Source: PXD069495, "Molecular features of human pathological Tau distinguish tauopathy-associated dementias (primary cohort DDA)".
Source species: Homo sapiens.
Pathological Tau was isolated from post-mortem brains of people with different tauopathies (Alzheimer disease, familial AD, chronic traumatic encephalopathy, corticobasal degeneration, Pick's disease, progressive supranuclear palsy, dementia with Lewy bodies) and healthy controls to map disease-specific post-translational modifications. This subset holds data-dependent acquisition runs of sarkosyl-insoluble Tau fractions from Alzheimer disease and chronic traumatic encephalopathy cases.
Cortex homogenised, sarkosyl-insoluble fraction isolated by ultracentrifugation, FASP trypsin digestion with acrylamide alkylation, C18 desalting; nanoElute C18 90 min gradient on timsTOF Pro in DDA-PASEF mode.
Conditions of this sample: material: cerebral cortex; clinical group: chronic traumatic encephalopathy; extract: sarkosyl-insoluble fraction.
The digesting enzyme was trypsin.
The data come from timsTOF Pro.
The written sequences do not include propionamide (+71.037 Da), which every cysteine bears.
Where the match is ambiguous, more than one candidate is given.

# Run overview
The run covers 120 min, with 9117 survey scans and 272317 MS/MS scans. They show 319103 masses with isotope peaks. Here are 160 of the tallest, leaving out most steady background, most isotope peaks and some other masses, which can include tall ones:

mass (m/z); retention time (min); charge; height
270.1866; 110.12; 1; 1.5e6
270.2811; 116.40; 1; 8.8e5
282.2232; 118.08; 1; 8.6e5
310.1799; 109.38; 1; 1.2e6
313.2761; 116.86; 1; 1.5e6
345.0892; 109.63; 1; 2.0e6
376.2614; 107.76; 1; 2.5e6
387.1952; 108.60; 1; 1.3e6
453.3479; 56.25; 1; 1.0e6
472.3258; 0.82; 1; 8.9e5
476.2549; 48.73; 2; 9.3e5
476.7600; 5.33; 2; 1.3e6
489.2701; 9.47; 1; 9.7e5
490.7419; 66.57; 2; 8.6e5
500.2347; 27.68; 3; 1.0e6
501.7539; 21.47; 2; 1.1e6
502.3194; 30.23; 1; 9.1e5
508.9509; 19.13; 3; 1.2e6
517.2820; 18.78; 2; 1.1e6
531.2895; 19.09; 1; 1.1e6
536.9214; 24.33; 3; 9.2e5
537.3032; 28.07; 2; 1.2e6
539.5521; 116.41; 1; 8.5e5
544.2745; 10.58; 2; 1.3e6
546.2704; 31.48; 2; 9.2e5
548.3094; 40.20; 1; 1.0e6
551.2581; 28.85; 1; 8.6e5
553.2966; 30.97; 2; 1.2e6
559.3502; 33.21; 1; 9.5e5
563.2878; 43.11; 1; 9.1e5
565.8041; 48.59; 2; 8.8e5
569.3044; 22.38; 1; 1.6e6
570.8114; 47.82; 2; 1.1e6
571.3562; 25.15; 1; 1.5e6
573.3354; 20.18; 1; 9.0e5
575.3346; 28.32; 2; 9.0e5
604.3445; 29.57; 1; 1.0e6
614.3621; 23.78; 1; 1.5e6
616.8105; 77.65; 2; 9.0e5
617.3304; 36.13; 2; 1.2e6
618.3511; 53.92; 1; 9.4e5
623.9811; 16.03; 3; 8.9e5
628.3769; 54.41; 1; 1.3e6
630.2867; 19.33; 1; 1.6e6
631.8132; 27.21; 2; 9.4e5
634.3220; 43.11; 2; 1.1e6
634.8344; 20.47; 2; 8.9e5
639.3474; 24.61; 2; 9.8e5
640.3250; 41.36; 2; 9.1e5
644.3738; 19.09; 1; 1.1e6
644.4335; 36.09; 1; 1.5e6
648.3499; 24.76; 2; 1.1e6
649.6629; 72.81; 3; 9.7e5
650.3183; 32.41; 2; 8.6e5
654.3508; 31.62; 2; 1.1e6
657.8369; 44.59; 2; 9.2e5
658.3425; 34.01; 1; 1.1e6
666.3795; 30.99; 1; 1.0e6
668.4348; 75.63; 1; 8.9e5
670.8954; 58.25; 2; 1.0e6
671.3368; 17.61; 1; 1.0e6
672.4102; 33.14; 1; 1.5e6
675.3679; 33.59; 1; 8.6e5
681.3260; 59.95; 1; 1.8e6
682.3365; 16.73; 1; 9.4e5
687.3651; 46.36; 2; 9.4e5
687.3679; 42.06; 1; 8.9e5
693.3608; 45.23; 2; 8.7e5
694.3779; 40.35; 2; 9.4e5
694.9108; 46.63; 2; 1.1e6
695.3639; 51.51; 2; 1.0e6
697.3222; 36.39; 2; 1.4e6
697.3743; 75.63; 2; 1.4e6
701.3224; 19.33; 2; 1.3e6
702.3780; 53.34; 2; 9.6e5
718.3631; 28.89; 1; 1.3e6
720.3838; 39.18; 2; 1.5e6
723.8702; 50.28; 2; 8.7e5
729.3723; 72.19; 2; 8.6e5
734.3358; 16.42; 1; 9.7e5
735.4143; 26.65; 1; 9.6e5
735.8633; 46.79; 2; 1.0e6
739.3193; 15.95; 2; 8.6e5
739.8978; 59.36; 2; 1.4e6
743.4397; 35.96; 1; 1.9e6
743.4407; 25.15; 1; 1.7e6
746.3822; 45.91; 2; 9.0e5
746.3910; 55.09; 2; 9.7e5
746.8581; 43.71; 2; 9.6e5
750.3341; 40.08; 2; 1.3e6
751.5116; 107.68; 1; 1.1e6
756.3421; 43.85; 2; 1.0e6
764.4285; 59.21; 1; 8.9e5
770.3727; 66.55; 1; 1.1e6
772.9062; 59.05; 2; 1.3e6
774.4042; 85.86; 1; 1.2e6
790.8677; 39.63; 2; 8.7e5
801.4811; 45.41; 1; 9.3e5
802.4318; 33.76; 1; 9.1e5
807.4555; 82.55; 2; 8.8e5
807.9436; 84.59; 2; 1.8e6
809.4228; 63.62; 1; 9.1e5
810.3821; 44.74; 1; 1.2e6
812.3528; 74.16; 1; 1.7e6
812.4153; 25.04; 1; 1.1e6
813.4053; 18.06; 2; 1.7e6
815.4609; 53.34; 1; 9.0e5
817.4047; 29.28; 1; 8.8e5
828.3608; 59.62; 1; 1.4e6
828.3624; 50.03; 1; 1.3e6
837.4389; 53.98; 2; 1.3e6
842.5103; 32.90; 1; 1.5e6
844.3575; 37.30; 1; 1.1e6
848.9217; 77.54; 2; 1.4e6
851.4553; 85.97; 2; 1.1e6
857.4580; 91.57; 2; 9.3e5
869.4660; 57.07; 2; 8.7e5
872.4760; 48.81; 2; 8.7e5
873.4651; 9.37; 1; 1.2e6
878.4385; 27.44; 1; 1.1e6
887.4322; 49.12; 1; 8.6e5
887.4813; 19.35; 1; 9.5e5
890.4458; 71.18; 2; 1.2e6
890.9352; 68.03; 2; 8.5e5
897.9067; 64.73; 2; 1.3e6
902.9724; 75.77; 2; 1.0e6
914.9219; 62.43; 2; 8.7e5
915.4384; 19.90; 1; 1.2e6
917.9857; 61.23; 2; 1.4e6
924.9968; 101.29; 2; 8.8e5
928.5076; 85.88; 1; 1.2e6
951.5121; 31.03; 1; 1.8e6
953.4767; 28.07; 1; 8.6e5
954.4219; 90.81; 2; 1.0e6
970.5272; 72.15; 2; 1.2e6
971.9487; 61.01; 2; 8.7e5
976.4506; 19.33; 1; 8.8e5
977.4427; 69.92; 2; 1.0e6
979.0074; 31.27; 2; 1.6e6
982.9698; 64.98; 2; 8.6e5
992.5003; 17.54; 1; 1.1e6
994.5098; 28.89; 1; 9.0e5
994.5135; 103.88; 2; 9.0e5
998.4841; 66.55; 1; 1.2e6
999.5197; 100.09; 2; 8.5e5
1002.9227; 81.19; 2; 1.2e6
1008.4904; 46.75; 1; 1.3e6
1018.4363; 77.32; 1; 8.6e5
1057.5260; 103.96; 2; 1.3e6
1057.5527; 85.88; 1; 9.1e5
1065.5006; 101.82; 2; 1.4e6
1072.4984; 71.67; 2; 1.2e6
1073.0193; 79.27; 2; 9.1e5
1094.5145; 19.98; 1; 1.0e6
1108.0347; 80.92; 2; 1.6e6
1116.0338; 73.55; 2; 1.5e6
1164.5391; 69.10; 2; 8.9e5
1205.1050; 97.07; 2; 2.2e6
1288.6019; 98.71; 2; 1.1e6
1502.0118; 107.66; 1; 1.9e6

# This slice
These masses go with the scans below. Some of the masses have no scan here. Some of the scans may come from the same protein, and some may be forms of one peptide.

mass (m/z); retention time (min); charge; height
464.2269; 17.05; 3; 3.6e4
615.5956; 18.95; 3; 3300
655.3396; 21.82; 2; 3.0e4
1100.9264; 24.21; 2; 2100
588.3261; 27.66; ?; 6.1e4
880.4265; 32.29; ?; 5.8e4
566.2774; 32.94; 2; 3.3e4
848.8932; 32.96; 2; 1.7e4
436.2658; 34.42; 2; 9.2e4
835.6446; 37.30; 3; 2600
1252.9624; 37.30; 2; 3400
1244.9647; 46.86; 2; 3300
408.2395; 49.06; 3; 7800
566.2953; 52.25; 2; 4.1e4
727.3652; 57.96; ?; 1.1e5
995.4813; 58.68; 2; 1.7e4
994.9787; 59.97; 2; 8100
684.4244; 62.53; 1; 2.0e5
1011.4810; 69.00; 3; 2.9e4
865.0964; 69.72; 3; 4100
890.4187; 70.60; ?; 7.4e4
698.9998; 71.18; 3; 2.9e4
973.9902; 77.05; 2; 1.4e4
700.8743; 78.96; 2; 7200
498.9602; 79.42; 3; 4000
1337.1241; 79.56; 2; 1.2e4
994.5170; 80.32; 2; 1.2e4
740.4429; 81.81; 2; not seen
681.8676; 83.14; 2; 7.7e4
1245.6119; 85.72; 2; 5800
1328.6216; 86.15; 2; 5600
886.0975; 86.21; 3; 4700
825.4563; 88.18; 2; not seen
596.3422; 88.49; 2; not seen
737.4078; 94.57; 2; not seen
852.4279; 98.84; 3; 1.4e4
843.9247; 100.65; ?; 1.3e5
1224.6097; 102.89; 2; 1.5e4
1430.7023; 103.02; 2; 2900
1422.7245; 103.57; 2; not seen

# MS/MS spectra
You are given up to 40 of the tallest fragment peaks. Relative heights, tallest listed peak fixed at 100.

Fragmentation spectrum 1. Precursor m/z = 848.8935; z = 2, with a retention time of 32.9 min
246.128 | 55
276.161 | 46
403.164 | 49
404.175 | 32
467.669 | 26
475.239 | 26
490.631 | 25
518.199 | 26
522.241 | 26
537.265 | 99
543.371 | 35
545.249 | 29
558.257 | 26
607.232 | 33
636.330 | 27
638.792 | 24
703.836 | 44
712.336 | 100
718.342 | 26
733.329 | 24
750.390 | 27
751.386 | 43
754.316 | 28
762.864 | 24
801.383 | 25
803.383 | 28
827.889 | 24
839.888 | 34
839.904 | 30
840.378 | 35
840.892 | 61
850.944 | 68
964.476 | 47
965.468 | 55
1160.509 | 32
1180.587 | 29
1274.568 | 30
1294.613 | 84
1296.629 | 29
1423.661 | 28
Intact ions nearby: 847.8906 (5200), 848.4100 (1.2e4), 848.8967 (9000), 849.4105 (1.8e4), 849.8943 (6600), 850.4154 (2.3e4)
Peak assignments: y4+ (537.27), y5+ (636.33), y6+ (750.39), y8+ (964.48), y11+ (1294.61), y12+ (1423.66), y12++ (712.34), b3+ (403.16), b4+ (518.20), b6+ (733.33), b10+ (1160.51), b11+ (1274.57), y12-NH3++ (703.84), a2+ (246.13), p-H2O++ (839.89), p-NH3++ (840.38)
Possible identities:
- CVEDSKDVNVNFEK [0.99]

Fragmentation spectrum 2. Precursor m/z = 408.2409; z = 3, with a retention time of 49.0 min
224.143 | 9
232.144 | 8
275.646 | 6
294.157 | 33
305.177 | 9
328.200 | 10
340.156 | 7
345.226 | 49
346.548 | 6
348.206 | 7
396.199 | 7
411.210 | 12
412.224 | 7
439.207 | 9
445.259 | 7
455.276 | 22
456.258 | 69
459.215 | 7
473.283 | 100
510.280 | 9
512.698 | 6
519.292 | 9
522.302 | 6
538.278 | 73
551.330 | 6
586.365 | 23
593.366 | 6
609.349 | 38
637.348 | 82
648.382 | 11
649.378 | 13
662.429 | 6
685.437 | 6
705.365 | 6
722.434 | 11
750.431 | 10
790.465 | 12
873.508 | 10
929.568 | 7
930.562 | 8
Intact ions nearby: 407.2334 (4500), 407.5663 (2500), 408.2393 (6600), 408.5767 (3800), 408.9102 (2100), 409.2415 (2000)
Peak assignments: y2+ (232.14), y3+ (345.23), y4+ (473.28), y5+ (586.37), y6+ (685.44), b3+ (294.16), b5+ (538.28), b6+ (637.35), b7+ (750.43), y3-NH3+ (328.20), y4-H2O+ (455.28), y4-NH3+ (456.26), a5+ (510.28), a6+ (609.35), a7+ (722.43), internal GHPF (439.21)
Possible identities:
- VGHPFVIQLGR [0.99]

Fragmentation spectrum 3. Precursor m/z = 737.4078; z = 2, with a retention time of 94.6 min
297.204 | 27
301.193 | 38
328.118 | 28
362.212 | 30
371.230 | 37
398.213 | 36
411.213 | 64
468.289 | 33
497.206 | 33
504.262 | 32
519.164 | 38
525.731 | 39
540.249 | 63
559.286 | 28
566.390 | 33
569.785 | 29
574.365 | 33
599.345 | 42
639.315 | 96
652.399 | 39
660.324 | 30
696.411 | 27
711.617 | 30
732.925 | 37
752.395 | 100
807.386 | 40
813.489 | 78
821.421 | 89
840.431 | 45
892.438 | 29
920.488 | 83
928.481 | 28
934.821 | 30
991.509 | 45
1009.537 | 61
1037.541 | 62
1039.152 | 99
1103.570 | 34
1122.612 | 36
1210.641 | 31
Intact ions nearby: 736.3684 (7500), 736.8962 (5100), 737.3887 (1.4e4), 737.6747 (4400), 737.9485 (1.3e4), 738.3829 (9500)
Peak assignments: y10+ (1103.57), b4+ (371.23), b5+ (468.29), b7+ (652.40), b10+ (1009.54), b11+ (1122.61), b10-H2O+ (991.51)
Possible identities:
- SVIAPLADQNISVF [0.80]
- other [0.20]

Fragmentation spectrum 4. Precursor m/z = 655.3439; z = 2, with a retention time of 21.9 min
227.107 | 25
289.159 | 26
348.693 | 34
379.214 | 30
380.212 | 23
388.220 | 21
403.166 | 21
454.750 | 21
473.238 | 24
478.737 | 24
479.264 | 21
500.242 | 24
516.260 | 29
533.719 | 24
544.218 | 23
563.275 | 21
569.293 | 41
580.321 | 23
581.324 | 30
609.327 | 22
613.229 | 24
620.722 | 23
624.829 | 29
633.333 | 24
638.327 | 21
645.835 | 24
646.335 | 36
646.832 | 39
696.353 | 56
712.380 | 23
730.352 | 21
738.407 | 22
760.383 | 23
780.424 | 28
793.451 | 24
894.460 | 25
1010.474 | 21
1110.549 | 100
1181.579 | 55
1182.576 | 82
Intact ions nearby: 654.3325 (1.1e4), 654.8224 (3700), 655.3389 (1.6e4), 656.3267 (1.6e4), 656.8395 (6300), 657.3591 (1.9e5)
Peak assignments: y6+ (780.42), y7+ (894.46), y9+ (1110.55), y10+ (1181.58), p-H2O++ (646.34), p-NH3++ (646.83)
Possible identities:
- KASENVEYTLR [0.90]

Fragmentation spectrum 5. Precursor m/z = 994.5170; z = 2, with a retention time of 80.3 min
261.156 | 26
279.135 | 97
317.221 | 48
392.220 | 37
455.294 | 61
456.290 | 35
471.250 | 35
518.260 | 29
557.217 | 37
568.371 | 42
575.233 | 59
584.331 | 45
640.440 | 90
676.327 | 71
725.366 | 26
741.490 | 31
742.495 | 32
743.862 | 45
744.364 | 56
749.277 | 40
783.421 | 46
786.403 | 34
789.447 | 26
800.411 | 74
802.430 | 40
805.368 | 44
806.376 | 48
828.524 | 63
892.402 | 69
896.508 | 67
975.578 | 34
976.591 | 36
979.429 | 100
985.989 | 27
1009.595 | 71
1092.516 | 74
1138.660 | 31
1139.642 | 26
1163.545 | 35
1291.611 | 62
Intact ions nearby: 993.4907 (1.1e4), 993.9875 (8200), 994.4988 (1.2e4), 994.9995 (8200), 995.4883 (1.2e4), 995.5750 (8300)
Peak assignments: y2+ (261.16), y4+ (518.26), y6+ (676.33), y7+ (805.37), y8+ (892.40), y9+ (979.43), y10+ (1092.52), y11+ (1163.55), y12+ (1291.61), b5+ (568.37), b8+ (896.51), b9+ (1009.60), p-NH3++ (985.99)
Possible identities:
- ILLDLEQALSSEGTQENK [0.99]

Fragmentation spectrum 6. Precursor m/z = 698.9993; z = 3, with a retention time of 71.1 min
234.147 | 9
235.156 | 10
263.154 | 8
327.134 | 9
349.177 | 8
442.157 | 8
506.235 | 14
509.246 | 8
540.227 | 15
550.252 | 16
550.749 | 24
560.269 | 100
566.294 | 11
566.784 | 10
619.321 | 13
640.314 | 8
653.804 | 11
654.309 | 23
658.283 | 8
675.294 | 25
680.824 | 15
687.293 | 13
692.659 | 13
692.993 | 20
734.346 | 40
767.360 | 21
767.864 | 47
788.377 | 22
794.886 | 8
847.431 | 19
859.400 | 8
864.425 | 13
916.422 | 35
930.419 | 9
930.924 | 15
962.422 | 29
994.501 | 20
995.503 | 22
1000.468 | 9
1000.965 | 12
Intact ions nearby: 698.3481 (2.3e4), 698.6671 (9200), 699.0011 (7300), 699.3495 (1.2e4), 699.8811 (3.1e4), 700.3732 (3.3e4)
Peak assignments: y2+ (234.15), y3+ (349.18), y5+ (560.27), y6+ (675.29), y7+ (788.38), y8+ (962.42), y9++ (550.25), b10++ (654.31), p-H2O+++ (692.99), internal DPND (442.16), internal HCID (540.23)
Possible identities:
- HLNEID[Methyl]LFHCIDPNDSK [0.20]
- HLNE[Methyl]IDLFHCIDPNDSK [0.15]
- other [0.65]
Same sequence; the site is what is uncertain.

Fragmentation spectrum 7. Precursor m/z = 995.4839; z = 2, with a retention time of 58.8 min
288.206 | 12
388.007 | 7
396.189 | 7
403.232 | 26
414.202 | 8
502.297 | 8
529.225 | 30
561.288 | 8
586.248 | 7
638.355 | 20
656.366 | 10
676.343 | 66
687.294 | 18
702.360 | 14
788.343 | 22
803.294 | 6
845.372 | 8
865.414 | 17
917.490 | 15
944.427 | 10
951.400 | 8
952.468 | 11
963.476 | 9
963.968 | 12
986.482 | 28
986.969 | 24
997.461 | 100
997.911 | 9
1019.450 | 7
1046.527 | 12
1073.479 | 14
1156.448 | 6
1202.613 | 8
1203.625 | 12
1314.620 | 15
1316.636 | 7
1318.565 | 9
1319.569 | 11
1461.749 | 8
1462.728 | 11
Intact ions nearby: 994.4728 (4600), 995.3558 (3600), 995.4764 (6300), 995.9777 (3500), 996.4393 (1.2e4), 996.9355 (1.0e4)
Peak assignments: y2+ (288.21), y3+ (403.23), y4+ (502.30), y5+ (676.34), y7+ (917.49), y8+ (1046.53), y10+ (1202.61), y13+ (1461.75), b4+ (414.20), b5+ (529.23), b6+ (586.25), b7+ (687.29), b8+ (788.34), b9+ (845.37), b10+ (944.43), b11+ (1073.48), b13+ (1314.62), b4-H2O+ (396.19), p-H2O++ (986.48), p-NH3++ (986.97)
Possible identities:
- SPQTN[Deamidated]GTTGVEQICVDIR [0.98]

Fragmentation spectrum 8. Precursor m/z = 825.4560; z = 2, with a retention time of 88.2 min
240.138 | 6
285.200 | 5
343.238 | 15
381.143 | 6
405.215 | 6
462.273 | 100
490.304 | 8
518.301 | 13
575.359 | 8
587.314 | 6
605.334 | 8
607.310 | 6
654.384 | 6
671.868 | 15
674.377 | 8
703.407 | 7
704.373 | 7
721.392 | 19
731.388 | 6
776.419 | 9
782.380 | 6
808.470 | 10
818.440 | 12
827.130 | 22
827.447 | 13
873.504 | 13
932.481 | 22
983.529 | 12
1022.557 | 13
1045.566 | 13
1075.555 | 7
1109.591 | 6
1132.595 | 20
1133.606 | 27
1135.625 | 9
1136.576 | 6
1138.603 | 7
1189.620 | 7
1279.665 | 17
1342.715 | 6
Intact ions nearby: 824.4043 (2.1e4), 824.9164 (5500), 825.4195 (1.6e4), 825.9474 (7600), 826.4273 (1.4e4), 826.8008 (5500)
Peak assignments: y4+ (462.27), y5+ (575.36), y7+ (818.44), y8+ (932.48), y9+ (1045.57), y10+ (1132.60), y11+ (1279.67), b5+ (518.30), b6+ (605.33), b10+ (1075.56), b3-H2O+ (240.14), b6-H2O+ (587.31), a5+ (490.30), internal GLFS (405.22), y10+ M+1 (1133.61)
Possible identities:
- VTGLFSLNQDIPAFK [0.99]

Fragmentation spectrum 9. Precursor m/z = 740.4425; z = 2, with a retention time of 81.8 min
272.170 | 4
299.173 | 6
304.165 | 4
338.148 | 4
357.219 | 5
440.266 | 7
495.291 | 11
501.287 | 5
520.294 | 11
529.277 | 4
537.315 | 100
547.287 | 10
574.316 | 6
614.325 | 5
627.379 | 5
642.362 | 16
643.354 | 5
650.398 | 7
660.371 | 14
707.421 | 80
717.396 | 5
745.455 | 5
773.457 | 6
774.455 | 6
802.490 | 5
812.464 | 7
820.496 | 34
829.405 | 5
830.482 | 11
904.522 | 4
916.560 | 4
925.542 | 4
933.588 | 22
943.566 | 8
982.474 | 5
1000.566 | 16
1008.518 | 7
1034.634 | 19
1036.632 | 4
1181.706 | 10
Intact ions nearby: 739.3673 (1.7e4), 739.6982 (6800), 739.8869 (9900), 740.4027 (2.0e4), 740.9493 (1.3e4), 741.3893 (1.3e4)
Peak assignments: y2+ (272.17), y4+ (440.27), y5+ (537.32), y6+ (650.40), y7+ (707.42), y8+ (820.50), y9+ (933.59), y10+ (1034.63), y11+ (1181.71), b3+ (299.17), b5+ (547.29), b6+ (660.37), b7+ (773.46), b8+ (830.48), b9+ (943.57), y5-NH3+ (520.29), y9-NH3+ (916.56), b5-H2O+ (529.28), b6-H2O+ (642.36), b8-H2O+ (812.46), b9-H2O+ (925.54)
Possible identities:
- LGQFTLIGIPPAPR [0.99]

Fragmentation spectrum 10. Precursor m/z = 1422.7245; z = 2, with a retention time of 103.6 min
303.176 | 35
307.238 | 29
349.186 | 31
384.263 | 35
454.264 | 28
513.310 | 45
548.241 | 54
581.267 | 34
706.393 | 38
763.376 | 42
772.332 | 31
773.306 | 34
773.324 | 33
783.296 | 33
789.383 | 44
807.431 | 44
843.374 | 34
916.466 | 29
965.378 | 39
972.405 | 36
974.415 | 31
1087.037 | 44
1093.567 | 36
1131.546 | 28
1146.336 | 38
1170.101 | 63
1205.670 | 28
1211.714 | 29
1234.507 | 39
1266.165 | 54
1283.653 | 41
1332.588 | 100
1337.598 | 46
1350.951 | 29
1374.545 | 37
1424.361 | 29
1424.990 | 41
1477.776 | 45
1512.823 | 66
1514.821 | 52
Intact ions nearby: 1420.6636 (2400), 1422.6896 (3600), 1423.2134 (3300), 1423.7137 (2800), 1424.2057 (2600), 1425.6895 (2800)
Peak assignments: y2+ (303.18), y4+ (581.27), y6+ (807.43), y10+ (1205.67), y13+ (1512.82), b7+ (772.33), b8+ (843.37), b9+ (972.41), b12+ (1332.59)
Possible identities:
- SNDPQMVAENFVPPLLDAVLIDYQR [0.90]

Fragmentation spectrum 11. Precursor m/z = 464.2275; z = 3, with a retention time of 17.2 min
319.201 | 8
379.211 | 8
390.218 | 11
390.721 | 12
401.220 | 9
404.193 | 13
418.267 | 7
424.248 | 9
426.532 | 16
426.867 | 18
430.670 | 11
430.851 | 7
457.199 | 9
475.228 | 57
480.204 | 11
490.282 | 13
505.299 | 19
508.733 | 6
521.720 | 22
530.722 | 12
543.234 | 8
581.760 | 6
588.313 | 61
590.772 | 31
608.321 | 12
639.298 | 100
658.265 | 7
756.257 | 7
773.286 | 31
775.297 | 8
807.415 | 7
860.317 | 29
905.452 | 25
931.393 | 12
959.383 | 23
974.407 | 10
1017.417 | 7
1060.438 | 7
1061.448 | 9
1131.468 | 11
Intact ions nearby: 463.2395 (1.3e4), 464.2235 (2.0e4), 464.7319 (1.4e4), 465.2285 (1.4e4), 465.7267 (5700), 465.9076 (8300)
Peak assignments: y3+ (319.20), y4+ (418.27), y5+ (505.30), y10++ (590.77), y11++ (639.30), y11+++ (426.53), y10-H2O++ (581.76), internal PCRDD (658.27), y11+++ M+1 (426.87)
Possible identities:
- LPCRDDDSVTAK [0.90]

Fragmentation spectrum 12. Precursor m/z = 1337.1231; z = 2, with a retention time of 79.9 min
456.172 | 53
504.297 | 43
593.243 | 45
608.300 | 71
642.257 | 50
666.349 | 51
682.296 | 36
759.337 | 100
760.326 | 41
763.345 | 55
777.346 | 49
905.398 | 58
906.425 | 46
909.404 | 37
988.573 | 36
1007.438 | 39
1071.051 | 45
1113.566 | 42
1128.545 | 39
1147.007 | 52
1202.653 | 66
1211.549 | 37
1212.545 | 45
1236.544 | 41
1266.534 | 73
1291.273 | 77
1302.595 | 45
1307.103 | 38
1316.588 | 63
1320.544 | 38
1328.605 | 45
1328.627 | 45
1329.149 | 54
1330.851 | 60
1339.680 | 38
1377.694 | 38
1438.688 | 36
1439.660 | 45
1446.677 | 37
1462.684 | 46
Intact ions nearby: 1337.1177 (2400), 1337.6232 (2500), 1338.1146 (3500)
Peak assignments: y11+ (1211.55), y13+ (1439.66), b7+ (777.35), b8+ (905.40), b13+ (1462.68), b7-H2O+ (759.34), p-NH3++ (1328.61), y11+ M+1 (1212.55)
Possible identities:
- CELSSSVQTDIN[Deamidated]LPYLTM[Oxidation]DSSGPK [0.30]
- CELSSSVQTDINLPYLTM[Oxidation]DSSGPK isolated at M+1 [0.05]
- other [0.65]
Either deamidation, or the instrument picked a heavier isotope.

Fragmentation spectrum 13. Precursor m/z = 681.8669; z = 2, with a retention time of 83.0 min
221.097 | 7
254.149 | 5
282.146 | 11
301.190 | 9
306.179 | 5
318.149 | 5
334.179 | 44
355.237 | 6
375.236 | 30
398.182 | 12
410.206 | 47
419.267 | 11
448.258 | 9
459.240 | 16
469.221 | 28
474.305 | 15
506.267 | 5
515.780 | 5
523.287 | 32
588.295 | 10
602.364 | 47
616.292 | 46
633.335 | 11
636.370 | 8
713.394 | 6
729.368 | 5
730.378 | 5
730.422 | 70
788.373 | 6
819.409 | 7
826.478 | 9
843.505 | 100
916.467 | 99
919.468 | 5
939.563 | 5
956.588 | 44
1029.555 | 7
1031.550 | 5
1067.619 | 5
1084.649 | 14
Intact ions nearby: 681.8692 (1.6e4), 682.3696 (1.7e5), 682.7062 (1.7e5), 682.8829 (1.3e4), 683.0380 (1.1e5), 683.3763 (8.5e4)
Peak assignments: y3+ (301.19), y4+ (448.26), y6+ (633.34), y7+ (819.41), y7++ (410.21), y8+ (916.47), y9+ (1029.56), b3+ (334.18), b6+ (730.38), a3+ (306.18), internal PWN (398.18), internal PWNA (469.22), internal PWNAF (616.29)
Possible identities:
- YGIIPWNAFPGK [0.99]

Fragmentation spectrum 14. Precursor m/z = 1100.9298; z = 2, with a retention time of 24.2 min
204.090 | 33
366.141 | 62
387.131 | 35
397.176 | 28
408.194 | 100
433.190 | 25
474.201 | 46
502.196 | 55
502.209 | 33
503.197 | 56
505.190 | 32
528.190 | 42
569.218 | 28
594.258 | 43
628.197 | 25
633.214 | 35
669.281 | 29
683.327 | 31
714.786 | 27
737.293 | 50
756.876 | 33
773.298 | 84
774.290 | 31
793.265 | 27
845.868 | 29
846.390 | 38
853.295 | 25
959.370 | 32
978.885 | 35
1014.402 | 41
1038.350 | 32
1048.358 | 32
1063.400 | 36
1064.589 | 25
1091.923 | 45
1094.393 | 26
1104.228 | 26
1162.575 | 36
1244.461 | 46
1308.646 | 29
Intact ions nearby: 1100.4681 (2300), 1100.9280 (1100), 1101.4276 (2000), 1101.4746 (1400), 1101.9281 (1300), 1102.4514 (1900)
Peak assignments: y3+ (408.19), y5+ (594.26), y11+ (1244.46), y13++ (714.79), b4+ (502.20), b6+ (773.30), b9+ (1014.40), y17-H2O++ (978.89), a4+ (474.20), p-H2O++ (1091.92)
Possible identities:
- PETCPCPSGGSCTCADSCK [0.90]

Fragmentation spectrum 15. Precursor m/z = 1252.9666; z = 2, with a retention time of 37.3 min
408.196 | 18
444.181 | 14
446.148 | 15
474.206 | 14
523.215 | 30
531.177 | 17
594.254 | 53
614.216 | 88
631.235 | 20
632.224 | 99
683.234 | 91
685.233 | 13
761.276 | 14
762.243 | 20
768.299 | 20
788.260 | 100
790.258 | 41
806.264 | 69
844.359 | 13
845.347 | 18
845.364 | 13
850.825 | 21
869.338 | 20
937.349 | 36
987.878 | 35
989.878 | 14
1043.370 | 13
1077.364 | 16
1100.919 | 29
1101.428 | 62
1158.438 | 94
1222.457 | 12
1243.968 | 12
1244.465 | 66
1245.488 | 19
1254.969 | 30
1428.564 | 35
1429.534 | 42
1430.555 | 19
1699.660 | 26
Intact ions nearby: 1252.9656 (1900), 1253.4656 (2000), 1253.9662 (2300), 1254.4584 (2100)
Relative to scan 14, the neutral mass is about 304.07 Da heavier. Shared peaks include that scan's y3+, y5+ and y11+. Shifted by that mass: scan 14's b4+ to 806.26 (b6+ here), b6+ to 1077.36 (b8+ here).
Peak assignments: y3+ (408.20), y4+ (523.22), y5+ (594.25), y6+ (768.30), y7+ (869.34), y11+ (1244.47), y13+ (1428.56), y15+ (1699.66), y16++ (937.35), y17++ (987.88), y19++ (1100.92), y20++ (1158.44), b4+ (531.18), b5+ (632.22), b6+ (806.26), b8+ (1077.36), b5-H2O+ (614.22), b6-H2O+ (788.26), p-H2O++ (1243.97), y19++ M+1 (1101.43)
Possible identities:
- [Acetyl]-M[Oxidation]DPETCPCPSGGSCTCADSCK [0.99]

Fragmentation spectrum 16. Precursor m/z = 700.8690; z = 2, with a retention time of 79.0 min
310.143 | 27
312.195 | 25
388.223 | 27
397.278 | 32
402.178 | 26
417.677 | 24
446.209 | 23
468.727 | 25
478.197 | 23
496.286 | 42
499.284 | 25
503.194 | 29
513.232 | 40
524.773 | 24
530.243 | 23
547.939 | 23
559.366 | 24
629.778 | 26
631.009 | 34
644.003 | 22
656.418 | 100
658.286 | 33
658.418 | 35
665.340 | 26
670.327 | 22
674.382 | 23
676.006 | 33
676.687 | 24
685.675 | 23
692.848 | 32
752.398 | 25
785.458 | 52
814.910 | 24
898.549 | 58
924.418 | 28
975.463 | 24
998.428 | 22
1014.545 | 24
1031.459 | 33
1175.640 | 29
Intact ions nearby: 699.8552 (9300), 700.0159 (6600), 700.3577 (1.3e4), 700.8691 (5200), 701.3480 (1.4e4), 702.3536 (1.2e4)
Peak assignments: y4+ (559.37), y5+ (656.42), y6+ (785.46), y7+ (898.55), b4+ (503.19)
Possible identities:
- DVNCLEPWLIK [0.90]

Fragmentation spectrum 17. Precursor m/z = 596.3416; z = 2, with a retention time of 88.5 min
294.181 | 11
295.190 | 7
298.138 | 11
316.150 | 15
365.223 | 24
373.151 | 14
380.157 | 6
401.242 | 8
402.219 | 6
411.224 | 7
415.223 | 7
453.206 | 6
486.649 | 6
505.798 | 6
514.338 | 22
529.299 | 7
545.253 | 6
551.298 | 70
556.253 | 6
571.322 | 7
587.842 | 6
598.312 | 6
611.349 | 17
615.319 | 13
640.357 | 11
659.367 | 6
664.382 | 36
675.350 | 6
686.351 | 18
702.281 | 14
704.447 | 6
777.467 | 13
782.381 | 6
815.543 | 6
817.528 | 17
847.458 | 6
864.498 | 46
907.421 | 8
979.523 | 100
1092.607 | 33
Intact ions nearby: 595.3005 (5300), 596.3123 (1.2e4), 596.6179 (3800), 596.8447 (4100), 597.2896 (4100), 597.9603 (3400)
Peak assignments: y2+ (294.18), y3+ (365.22), y4+ (551.30), y5+ (664.38), y6+ (777.47), y7+ (864.50), y8+ (979.52), y9+ (1092.61), b4+ (415.22), internal LDS-H2O (298.14), internal LDS (316.15)
Possible identities:
- VLDSIIWAFK [0.99]

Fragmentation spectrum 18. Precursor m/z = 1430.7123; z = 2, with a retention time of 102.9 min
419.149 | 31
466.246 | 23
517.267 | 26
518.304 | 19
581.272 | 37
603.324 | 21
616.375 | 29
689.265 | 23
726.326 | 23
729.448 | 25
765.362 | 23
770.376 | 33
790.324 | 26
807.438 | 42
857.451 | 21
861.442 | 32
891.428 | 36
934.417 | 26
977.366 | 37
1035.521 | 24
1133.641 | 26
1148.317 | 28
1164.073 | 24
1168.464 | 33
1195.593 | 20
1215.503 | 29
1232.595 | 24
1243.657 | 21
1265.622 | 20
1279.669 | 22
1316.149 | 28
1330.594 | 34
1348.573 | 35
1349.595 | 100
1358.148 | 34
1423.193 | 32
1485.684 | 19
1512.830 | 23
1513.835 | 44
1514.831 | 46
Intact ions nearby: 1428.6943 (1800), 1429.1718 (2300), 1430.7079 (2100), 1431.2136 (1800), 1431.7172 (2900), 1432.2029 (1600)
Compared with scan 10, the neutral mass is about 15.98 Da heavier. The peaks in common include scan 10's y4+, y6+ and y13+. Shifted by that mass: scan 10's b12+ to 1348.57.
Peak assignments: y3+ (466.25), y4+ (581.27), y6+ (807.44), y13+ (1512.83), b6+ (689.27), b12+ (1348.57), b12-H2O+ (1330.59)
Possible identities:
- SNDPQM[Oxidation]VAENFVPPLLDAVLIDYQR [0.60]
- other [0.40]

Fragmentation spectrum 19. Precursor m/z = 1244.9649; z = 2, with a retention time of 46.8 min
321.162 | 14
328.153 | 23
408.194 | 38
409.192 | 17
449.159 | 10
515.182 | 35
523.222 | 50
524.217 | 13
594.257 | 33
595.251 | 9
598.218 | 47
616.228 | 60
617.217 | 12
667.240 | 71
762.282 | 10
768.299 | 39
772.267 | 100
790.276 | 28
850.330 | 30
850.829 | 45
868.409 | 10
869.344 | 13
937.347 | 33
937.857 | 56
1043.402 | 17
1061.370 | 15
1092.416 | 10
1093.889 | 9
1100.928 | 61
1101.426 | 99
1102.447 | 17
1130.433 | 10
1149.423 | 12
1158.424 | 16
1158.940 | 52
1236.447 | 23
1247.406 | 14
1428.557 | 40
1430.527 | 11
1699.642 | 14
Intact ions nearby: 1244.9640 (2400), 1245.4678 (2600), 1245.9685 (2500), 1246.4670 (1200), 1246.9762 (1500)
Compared with scan 15, the neutral mass is about 16.00 Da lighter. Shared peaks include scan 15's y4+, y5+, y6+, y7+, y13+, y15+, y16++ and y19++. Shifted by that mass: scan 15's b4+ to 515.18, b5+ to 616.23, b6+ to 790.28, b8+ to 1061.37.
Peak assignments: y2+ (321.16), y3+ (408.19), y4+ (523.22), y5+ (594.26), y6+ (768.30), y7+ (869.34), y8+ (1043.40), y9+ (1130.43), y13+ (1428.56), y15+ (1699.64), y15++ (850.33), y16++ (937.35), y19++ (1100.93), b4+ (515.18), b5+ (616.23), b6+ (790.28), b8+ (1061.37), b9+ (1158.42), y19-NH3++ (1092.42), y20-H2O++ (1149.42), b5-H2O+ (598.22), b6-H2O+ (772.27), a6+ (762.28), p-NH3++ (1236.45), internal PET (328.15), y15++ M+1 (850.83), y19++ M+1 (1101.43)
Possible identities:
- [Acetyl]-MDPETCPCPSGGSCTCADSCK [0.99]

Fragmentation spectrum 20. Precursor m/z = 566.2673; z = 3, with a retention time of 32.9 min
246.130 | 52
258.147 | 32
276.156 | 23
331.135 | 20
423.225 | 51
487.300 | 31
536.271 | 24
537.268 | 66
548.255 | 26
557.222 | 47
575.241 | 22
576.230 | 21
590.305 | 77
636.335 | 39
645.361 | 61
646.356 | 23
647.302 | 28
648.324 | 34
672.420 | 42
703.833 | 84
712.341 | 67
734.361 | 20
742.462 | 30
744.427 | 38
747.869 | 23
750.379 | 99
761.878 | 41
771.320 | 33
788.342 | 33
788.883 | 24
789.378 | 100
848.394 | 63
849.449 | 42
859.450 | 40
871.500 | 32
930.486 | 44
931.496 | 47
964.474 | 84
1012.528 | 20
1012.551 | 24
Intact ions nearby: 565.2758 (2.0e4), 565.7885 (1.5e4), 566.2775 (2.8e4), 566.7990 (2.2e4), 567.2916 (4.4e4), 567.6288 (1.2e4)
Same neutral mass as scan 1, in a different charge state and at about the same time. Recurring here: that scan's y4+, y5+, y6+, y8+ and y12++.
Peak assignments: y2+ (276.16), y3+ (423.23), y4+ (537.27), y5+ (636.34), y6+ (750.38), y7+ (849.45), y8+ (964.47), y10++ (590.31), y12++ (712.34), y13++ (761.88), y2-H2O+ (258.15), y12-NH3++ (703.83), a2+ (246.13)
Possible identities:
- CVEDSKDVNVNFEK [0.99]

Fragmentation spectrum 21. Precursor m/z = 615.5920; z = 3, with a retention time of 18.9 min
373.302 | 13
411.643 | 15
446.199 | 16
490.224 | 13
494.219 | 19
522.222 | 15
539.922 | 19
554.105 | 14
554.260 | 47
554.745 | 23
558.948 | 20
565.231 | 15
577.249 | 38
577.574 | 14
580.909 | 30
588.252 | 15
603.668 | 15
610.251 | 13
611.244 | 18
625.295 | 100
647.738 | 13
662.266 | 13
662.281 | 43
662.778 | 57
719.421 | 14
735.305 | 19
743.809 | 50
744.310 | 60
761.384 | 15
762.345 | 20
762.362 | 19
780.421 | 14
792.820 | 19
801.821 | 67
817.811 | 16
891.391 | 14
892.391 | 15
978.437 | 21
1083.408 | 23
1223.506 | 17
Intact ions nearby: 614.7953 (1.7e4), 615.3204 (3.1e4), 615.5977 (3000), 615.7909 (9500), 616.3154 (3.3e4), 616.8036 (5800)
Peak assignments: y4+ (554.26), y5+ (625.30), y6+ (762.35), y7+ (891.39), y7++ (446.20), y8+ (978.44), y11++ (662.28), y12++ (743.81), y14+++ (577.25), b4+ (522.22), b9+ (1083.41), y12-NH3++ (735.31), y13-NH3++ (792.82), y11++ M+1 (662.78), y12++ M+1 (744.31), y7+ M+1 (892.39)
Possible identities:
- DKDYTDESEHATYDR [0.99]

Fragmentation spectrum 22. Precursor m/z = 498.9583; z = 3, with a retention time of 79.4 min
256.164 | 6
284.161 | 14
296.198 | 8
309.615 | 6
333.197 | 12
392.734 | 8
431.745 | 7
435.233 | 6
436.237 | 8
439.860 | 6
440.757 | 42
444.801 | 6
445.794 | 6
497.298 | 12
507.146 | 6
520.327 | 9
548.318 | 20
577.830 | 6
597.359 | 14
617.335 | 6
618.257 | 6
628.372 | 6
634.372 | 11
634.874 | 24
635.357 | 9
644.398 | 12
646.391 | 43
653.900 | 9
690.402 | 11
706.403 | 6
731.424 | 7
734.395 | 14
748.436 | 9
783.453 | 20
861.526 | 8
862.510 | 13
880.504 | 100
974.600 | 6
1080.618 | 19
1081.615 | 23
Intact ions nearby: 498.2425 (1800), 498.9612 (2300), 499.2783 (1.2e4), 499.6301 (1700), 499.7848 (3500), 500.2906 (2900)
Peak assignments: y2+ (333.20), y5+ (646.39), y6+ (783.45), y7+ (880.50), y7++ (440.76), y8++ (497.30), y9+ (1080.62), y10++ (597.36), y11++ (653.90), y7-H2O++ (431.75), b3-H2O+ (284.16), internal SIPH (435.23), internal PHSLL (548.32), internal PHSLLW (734.40), y9+ M+1 (1081.62)
Possible identities:
- STLISIPHSLLWK [0.99]

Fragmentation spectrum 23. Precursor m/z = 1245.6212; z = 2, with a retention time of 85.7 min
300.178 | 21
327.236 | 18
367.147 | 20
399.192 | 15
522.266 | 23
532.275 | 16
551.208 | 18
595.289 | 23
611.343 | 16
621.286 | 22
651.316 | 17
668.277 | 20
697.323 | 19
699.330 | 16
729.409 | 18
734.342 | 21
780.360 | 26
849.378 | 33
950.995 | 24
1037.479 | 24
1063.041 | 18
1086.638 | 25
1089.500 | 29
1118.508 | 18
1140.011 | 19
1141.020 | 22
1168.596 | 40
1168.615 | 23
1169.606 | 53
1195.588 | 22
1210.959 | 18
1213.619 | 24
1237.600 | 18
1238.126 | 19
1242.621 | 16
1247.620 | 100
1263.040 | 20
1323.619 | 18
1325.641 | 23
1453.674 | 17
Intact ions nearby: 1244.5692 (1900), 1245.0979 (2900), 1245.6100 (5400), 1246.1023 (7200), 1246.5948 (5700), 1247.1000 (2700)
Peak assignments: no assignments
Possible identities: no peptide assigned

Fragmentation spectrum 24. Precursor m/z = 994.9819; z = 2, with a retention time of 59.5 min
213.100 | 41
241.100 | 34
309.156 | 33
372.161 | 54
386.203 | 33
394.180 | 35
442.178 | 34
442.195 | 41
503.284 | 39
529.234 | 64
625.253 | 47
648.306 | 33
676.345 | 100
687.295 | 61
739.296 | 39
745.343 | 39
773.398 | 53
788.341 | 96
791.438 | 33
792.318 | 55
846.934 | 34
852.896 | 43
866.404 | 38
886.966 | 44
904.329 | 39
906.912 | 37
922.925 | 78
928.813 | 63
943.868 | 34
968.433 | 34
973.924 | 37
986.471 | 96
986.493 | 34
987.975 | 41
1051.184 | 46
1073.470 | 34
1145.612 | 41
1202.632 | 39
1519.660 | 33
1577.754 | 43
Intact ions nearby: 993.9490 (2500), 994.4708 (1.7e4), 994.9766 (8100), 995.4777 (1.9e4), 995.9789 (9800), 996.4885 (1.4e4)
Peak assignments: y5+ (676.35), y9+ (1145.61), y10+ (1202.63), y3-NH3+ (386.20), p-NH3++ (986.47)
Possible identities:
- SPQTNGTTGVEQICVDIR [0.60]
- other [0.40]

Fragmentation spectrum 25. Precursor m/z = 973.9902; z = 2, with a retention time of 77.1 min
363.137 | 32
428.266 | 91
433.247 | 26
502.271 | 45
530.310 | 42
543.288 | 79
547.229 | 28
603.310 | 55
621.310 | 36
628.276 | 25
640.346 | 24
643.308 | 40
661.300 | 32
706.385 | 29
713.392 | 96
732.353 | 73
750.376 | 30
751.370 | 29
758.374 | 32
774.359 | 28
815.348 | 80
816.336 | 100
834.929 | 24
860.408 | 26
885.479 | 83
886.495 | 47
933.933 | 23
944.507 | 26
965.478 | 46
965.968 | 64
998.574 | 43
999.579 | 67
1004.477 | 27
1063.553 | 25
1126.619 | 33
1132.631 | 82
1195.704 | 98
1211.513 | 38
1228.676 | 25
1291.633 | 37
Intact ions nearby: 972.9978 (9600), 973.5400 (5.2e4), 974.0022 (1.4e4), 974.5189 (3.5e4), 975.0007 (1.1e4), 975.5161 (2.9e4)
Peak assignments: y4+ (428.27), y5+ (543.29), y7+ (713.39), y9+ (885.48), y10+ (998.57), y11+ (1126.62)
Possible identities:
- ACGDSTLTQITAGLDPVGR isolated at M+1 [0.90]
Probable second peptide in the scan: IFATSTEPVLQQELQLK, charge 2, m/z 973.04; its peaks: b4+ (433.25), y7+ (886.50), y8+ (999.58), y10+ (1195.70)

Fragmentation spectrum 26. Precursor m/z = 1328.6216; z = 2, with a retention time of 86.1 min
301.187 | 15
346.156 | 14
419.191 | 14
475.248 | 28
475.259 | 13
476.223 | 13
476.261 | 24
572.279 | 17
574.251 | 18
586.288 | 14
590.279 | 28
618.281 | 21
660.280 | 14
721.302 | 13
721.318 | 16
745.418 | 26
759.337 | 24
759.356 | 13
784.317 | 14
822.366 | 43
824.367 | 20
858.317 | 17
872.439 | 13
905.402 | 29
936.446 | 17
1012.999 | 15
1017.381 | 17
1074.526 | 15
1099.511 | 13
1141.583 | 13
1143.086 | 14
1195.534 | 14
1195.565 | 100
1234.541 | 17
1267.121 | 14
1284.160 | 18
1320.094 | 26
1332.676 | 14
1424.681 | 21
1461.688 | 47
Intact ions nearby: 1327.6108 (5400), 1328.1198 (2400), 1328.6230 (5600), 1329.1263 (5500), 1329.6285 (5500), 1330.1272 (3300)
Peak assignments: y3+ (301.19), y5+ (475.25), y6+ (590.28), y7+ (721.32), y8+ (822.37), y11+ (1195.57), b8+ (905.40), b13+ (1461.69), b7-H2O+ (759.34)
Possible identities:
- CELSSSVQTDINLPYLTMDSSGPK [0.90]

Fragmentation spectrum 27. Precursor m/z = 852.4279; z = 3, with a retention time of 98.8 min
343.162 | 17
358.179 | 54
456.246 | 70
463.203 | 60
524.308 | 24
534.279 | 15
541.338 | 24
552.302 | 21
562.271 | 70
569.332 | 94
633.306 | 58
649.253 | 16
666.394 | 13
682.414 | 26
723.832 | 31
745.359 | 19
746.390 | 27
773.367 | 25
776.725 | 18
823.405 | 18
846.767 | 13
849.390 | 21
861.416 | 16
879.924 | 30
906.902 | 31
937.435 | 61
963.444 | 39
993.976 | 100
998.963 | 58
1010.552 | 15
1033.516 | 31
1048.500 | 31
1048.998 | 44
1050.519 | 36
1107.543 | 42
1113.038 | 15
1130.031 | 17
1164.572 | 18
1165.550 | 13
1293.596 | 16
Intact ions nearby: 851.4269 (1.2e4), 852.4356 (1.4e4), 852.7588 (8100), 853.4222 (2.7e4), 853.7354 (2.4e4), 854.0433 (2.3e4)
Peak assignments: y7+ (745.36), y12++ (723.83), y13++ (773.37), y15++ (879.92), y16++ (937.44), y17++ (993.98), y18++ (1050.52), y19++ (1107.54), b4+ (456.25), b5+ (569.33), b6+ (682.41), b9+ (1010.55), b5-NH3+ (552.30), a5+ (541.34), internal DIN (343.16)
Possible identities:
- LDINLLDNVVNCLYHGEGAQQR [0.90]

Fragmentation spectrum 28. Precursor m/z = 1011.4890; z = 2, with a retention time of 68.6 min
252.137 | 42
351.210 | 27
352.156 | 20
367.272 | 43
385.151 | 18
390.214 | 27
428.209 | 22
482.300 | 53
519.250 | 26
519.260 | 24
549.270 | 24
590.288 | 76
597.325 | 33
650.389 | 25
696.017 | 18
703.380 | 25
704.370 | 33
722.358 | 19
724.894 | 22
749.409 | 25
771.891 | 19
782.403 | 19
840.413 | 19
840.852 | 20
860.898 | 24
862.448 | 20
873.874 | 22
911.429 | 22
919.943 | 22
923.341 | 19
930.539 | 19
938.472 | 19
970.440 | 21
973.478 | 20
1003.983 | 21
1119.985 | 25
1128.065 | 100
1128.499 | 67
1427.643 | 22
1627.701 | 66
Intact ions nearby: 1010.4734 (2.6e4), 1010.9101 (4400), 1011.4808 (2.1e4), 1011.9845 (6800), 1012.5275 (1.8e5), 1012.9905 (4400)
Peak assignments: y3+ (390.21), y4+ (519.25), y5+ (590.29), y6+ (703.38), y14+ (1627.70), b5+ (482.30), b6+ (597.33), b8+ (840.41)
Possible identities:
- LPAISDQDMNAYLAEQSR [0.90]

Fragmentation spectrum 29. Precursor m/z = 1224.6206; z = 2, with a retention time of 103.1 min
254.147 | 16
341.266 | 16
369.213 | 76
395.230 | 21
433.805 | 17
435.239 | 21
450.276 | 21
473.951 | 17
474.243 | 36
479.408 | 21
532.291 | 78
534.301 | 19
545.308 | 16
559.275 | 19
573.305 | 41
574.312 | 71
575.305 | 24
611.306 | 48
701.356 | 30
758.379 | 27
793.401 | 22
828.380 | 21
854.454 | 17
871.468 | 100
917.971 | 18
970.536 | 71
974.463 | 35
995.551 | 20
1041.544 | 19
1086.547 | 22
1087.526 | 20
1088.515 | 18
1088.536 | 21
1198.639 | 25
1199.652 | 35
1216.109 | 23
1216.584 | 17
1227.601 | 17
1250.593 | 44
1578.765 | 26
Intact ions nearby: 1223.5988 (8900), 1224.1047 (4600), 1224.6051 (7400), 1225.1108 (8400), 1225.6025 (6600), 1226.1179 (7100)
Peak assignments: y3+ (395.23), y5+ (611.31), y8+ (974.46), y9+ (1087.53), y10+ (1250.59), b4+ (474.24), b5+ (573.31), b6+ (701.36), b7+ (758.38), b8+ (871.47), b9+ (970.54), b11+ (1198.64), b8-NH3+ (854.45), a5+ (545.31), p-NH3++ (1216.11), y9+ M+1 (1088.54), b11+ M+1 (1199.65)
Possible identities:
- SLCVVQGLVDIYIFSEDTTFK [0.99]

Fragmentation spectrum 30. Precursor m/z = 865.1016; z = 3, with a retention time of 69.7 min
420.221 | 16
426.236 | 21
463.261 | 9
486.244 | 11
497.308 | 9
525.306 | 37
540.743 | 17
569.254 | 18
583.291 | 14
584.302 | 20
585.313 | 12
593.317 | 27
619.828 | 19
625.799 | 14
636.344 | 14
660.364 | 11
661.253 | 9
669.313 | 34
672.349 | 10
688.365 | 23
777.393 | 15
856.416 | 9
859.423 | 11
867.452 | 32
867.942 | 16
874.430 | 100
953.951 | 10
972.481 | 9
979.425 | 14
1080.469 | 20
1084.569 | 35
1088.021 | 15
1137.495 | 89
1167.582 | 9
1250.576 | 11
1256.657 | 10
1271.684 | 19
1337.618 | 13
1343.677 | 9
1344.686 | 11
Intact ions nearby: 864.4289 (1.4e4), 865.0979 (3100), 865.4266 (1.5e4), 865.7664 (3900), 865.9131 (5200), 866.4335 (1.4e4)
Peak assignments: y4+ (525.31), y10++ (619.83), y21++ (1167.58), y5-NH3+ (636.34), b14-H2O+ (1337.62), p-NH3+++ (859.42)
Possible identities:
- MAGPTEAETGLAEPRALCAQRGHR [0.15]
- TVIWDKNNITAQ[Deamidated]GFQDIAVAMEK [0.10]
- TVIWDKNNITAQGFQ[Deamidated]DIAVAMEK [0.10]
- other [0.65]

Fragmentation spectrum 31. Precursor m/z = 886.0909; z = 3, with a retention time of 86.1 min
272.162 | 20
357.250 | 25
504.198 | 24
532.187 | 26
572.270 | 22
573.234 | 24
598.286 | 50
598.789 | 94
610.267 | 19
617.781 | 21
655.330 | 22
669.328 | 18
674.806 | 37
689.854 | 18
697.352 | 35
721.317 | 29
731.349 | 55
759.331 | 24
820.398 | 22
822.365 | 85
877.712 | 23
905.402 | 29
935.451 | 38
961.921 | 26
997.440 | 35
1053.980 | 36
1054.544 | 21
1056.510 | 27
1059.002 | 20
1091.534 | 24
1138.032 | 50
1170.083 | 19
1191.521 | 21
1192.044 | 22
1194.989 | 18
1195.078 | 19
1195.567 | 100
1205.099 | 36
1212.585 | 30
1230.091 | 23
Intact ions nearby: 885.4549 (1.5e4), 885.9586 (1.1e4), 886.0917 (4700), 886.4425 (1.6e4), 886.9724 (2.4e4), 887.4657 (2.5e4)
Same neutral mass as scan 26, at another charge and at about the same time. Shared peaks include scan 26's b8+, y7+, y8+ and y11+.
Peak assignments: y7+ (721.32), y8+ (822.37), y9+ (935.45), y11+ (1195.57), y11++ (598.29), b8+ (905.40), y6-H2O+ (572.27), b5-H2O+ (573.23), b7-H2O+ (759.33)
Possible identities:
- CELSSSVQTDINLPYLTMDSSGPK [0.60]
- other [0.40]

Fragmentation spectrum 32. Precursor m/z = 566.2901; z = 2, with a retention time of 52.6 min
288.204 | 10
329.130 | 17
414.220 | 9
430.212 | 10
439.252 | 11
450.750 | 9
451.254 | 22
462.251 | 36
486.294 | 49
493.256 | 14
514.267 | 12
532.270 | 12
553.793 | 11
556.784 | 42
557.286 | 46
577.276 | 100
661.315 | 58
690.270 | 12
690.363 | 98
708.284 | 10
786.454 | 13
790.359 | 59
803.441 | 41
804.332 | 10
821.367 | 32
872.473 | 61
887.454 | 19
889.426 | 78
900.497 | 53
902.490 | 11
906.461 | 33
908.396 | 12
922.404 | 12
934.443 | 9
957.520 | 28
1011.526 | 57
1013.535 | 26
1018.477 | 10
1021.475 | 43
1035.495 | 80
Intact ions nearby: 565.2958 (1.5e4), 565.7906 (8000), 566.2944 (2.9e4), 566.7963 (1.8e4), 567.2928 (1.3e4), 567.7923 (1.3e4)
Peak assignments: y3+ (462.25), y4+ (577.28), y5+ (690.36), y6+ (803.44), y7+ (900.50), y7++ (450.75), y8+ (957.52), b3+ (329.13), p-H2O++ (557.29), internal PLID (439.25)
Possible identities:
- CGPLIDLCR [0.99]

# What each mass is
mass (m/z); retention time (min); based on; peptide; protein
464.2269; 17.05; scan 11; LPCRDDDSVTAK; GIT2
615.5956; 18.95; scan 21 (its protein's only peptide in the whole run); DKDYTDESEHATYDR; ANO3 (rests on one peptide)
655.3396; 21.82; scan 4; KASENVEYTLR; SLC2A13
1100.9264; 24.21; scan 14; PETCPCPSGGSCTCADSCK; MT3
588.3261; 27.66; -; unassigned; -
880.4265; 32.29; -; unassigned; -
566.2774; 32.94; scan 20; CVEDSKDVNVNFEK; PTGES3
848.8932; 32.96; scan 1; CVEDSKDVNVNFEK; PTGES3
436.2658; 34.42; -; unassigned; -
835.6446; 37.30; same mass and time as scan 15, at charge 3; [Acetyl]-M[Oxidation]DPETCPCPSGGSCTCADSCK; MT3
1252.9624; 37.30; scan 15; [Acetyl]-M[Oxidation]DPETCPCPSGGSCTCADSCK; MT3
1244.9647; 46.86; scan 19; [Acetyl]-MDPETCPCPSGGSCTCADSCK; MT3
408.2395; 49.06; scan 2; VGHPFVIQLGR; XPO1
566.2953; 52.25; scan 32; CGPLIDLCR; TARS1
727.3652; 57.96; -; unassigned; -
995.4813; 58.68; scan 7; SPQTN[Deamidated]GTTGVEQICVDIR; GPM6B
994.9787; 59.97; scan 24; SPQTNGTTGVEQICVDIR (uncertain); GPM6B, if the peptide is right
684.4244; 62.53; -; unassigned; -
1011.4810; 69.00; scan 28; LPAISDQDMNAYLAEQSR; PLXNA2
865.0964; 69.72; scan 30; MAGPTEAETGLAEPRALCAQRGHR (only a guess); -
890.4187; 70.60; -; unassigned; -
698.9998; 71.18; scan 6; HLNEID[Methyl]LFHCIDPNDSK (only a guess); PTGES3, if the peptide is right
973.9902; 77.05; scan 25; ACGDSTLTQITAGLDPVGR isolated at M+1; GNB2
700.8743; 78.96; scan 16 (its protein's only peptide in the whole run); DVNCLEPWLIK; YTHDC2 (rests on one peptide)
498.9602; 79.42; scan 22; STLISIPHSLLWK; KCTD16
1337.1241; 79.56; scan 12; CELSSSVQTDIN[Deamidated]LPYLTM[Oxidation]DSSGPK (only a guess); HSPA9, if the peptide is right
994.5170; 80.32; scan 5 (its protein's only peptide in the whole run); ILLDLEQALSSEGTQENK; CUL7 (rests on one peptide)
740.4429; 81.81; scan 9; LGQFTLIGIPPAPR; HSPA9
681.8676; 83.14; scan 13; YGIIPWNAFPGK; GPM6B
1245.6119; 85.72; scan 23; unassigned; -
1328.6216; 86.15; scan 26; CELSSSVQTDINLPYLTMDSSGPK; HSPA9
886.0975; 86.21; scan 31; CELSSSVQTDINLPYLTMDSSGPK (uncertain); HSPA9, if the peptide is right
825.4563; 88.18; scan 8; VTGLFSLNQDIPAFK; XPO1
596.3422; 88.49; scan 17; VLDSIIWAFK; XPO1
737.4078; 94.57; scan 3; SVIAPLADQNISVF (uncertain); CASTOR2 (or a close relative), if the peptide is right
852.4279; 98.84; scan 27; LDINLLDNVVNCLYHGEGAQQR; XPO1
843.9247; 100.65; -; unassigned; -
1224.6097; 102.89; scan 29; SLCVVQGLVDIYIFSEDTTFK; INPP1
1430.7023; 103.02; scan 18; SNDPQM[Oxidation]VAENFVPPLLDAVLIDYQR (uncertain); XPO1, if the peptide is right
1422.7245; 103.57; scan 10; SNDPQMVAENFVPPLLDAVLIDYQR; XPO1

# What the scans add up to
- Scans 2, 8, 10, 17 and 27: 5 peptides of Exportin-1 (XPO1, O14980). These scans cover residues 23-44, 702-712, 766-790, 874-883 and 998-1012 of its 1071 residues. Scan 18 may belong here too.
- Scans 7 and 13: 2 peptides of Neuronal membrane glycoprotein M6-b (GPM6B, Q13491). These scans cover residues 173-190 and 192-203 of its 265 residues. Scan 24 may belong here too.
- Scans 9 and 26: 2 peptides of Stress-70 protein, mitochondrial (HSPA9, P38646). These scans cover residues 317-340 and 500-513 of its 679 residues. Scans 12 and 31 may belong here too.
- Scans 14, 15 and 19: 2 peptides of Metallothionein-3 (MT3, P25713). These scans cover residues 1-21 of its 68 residues.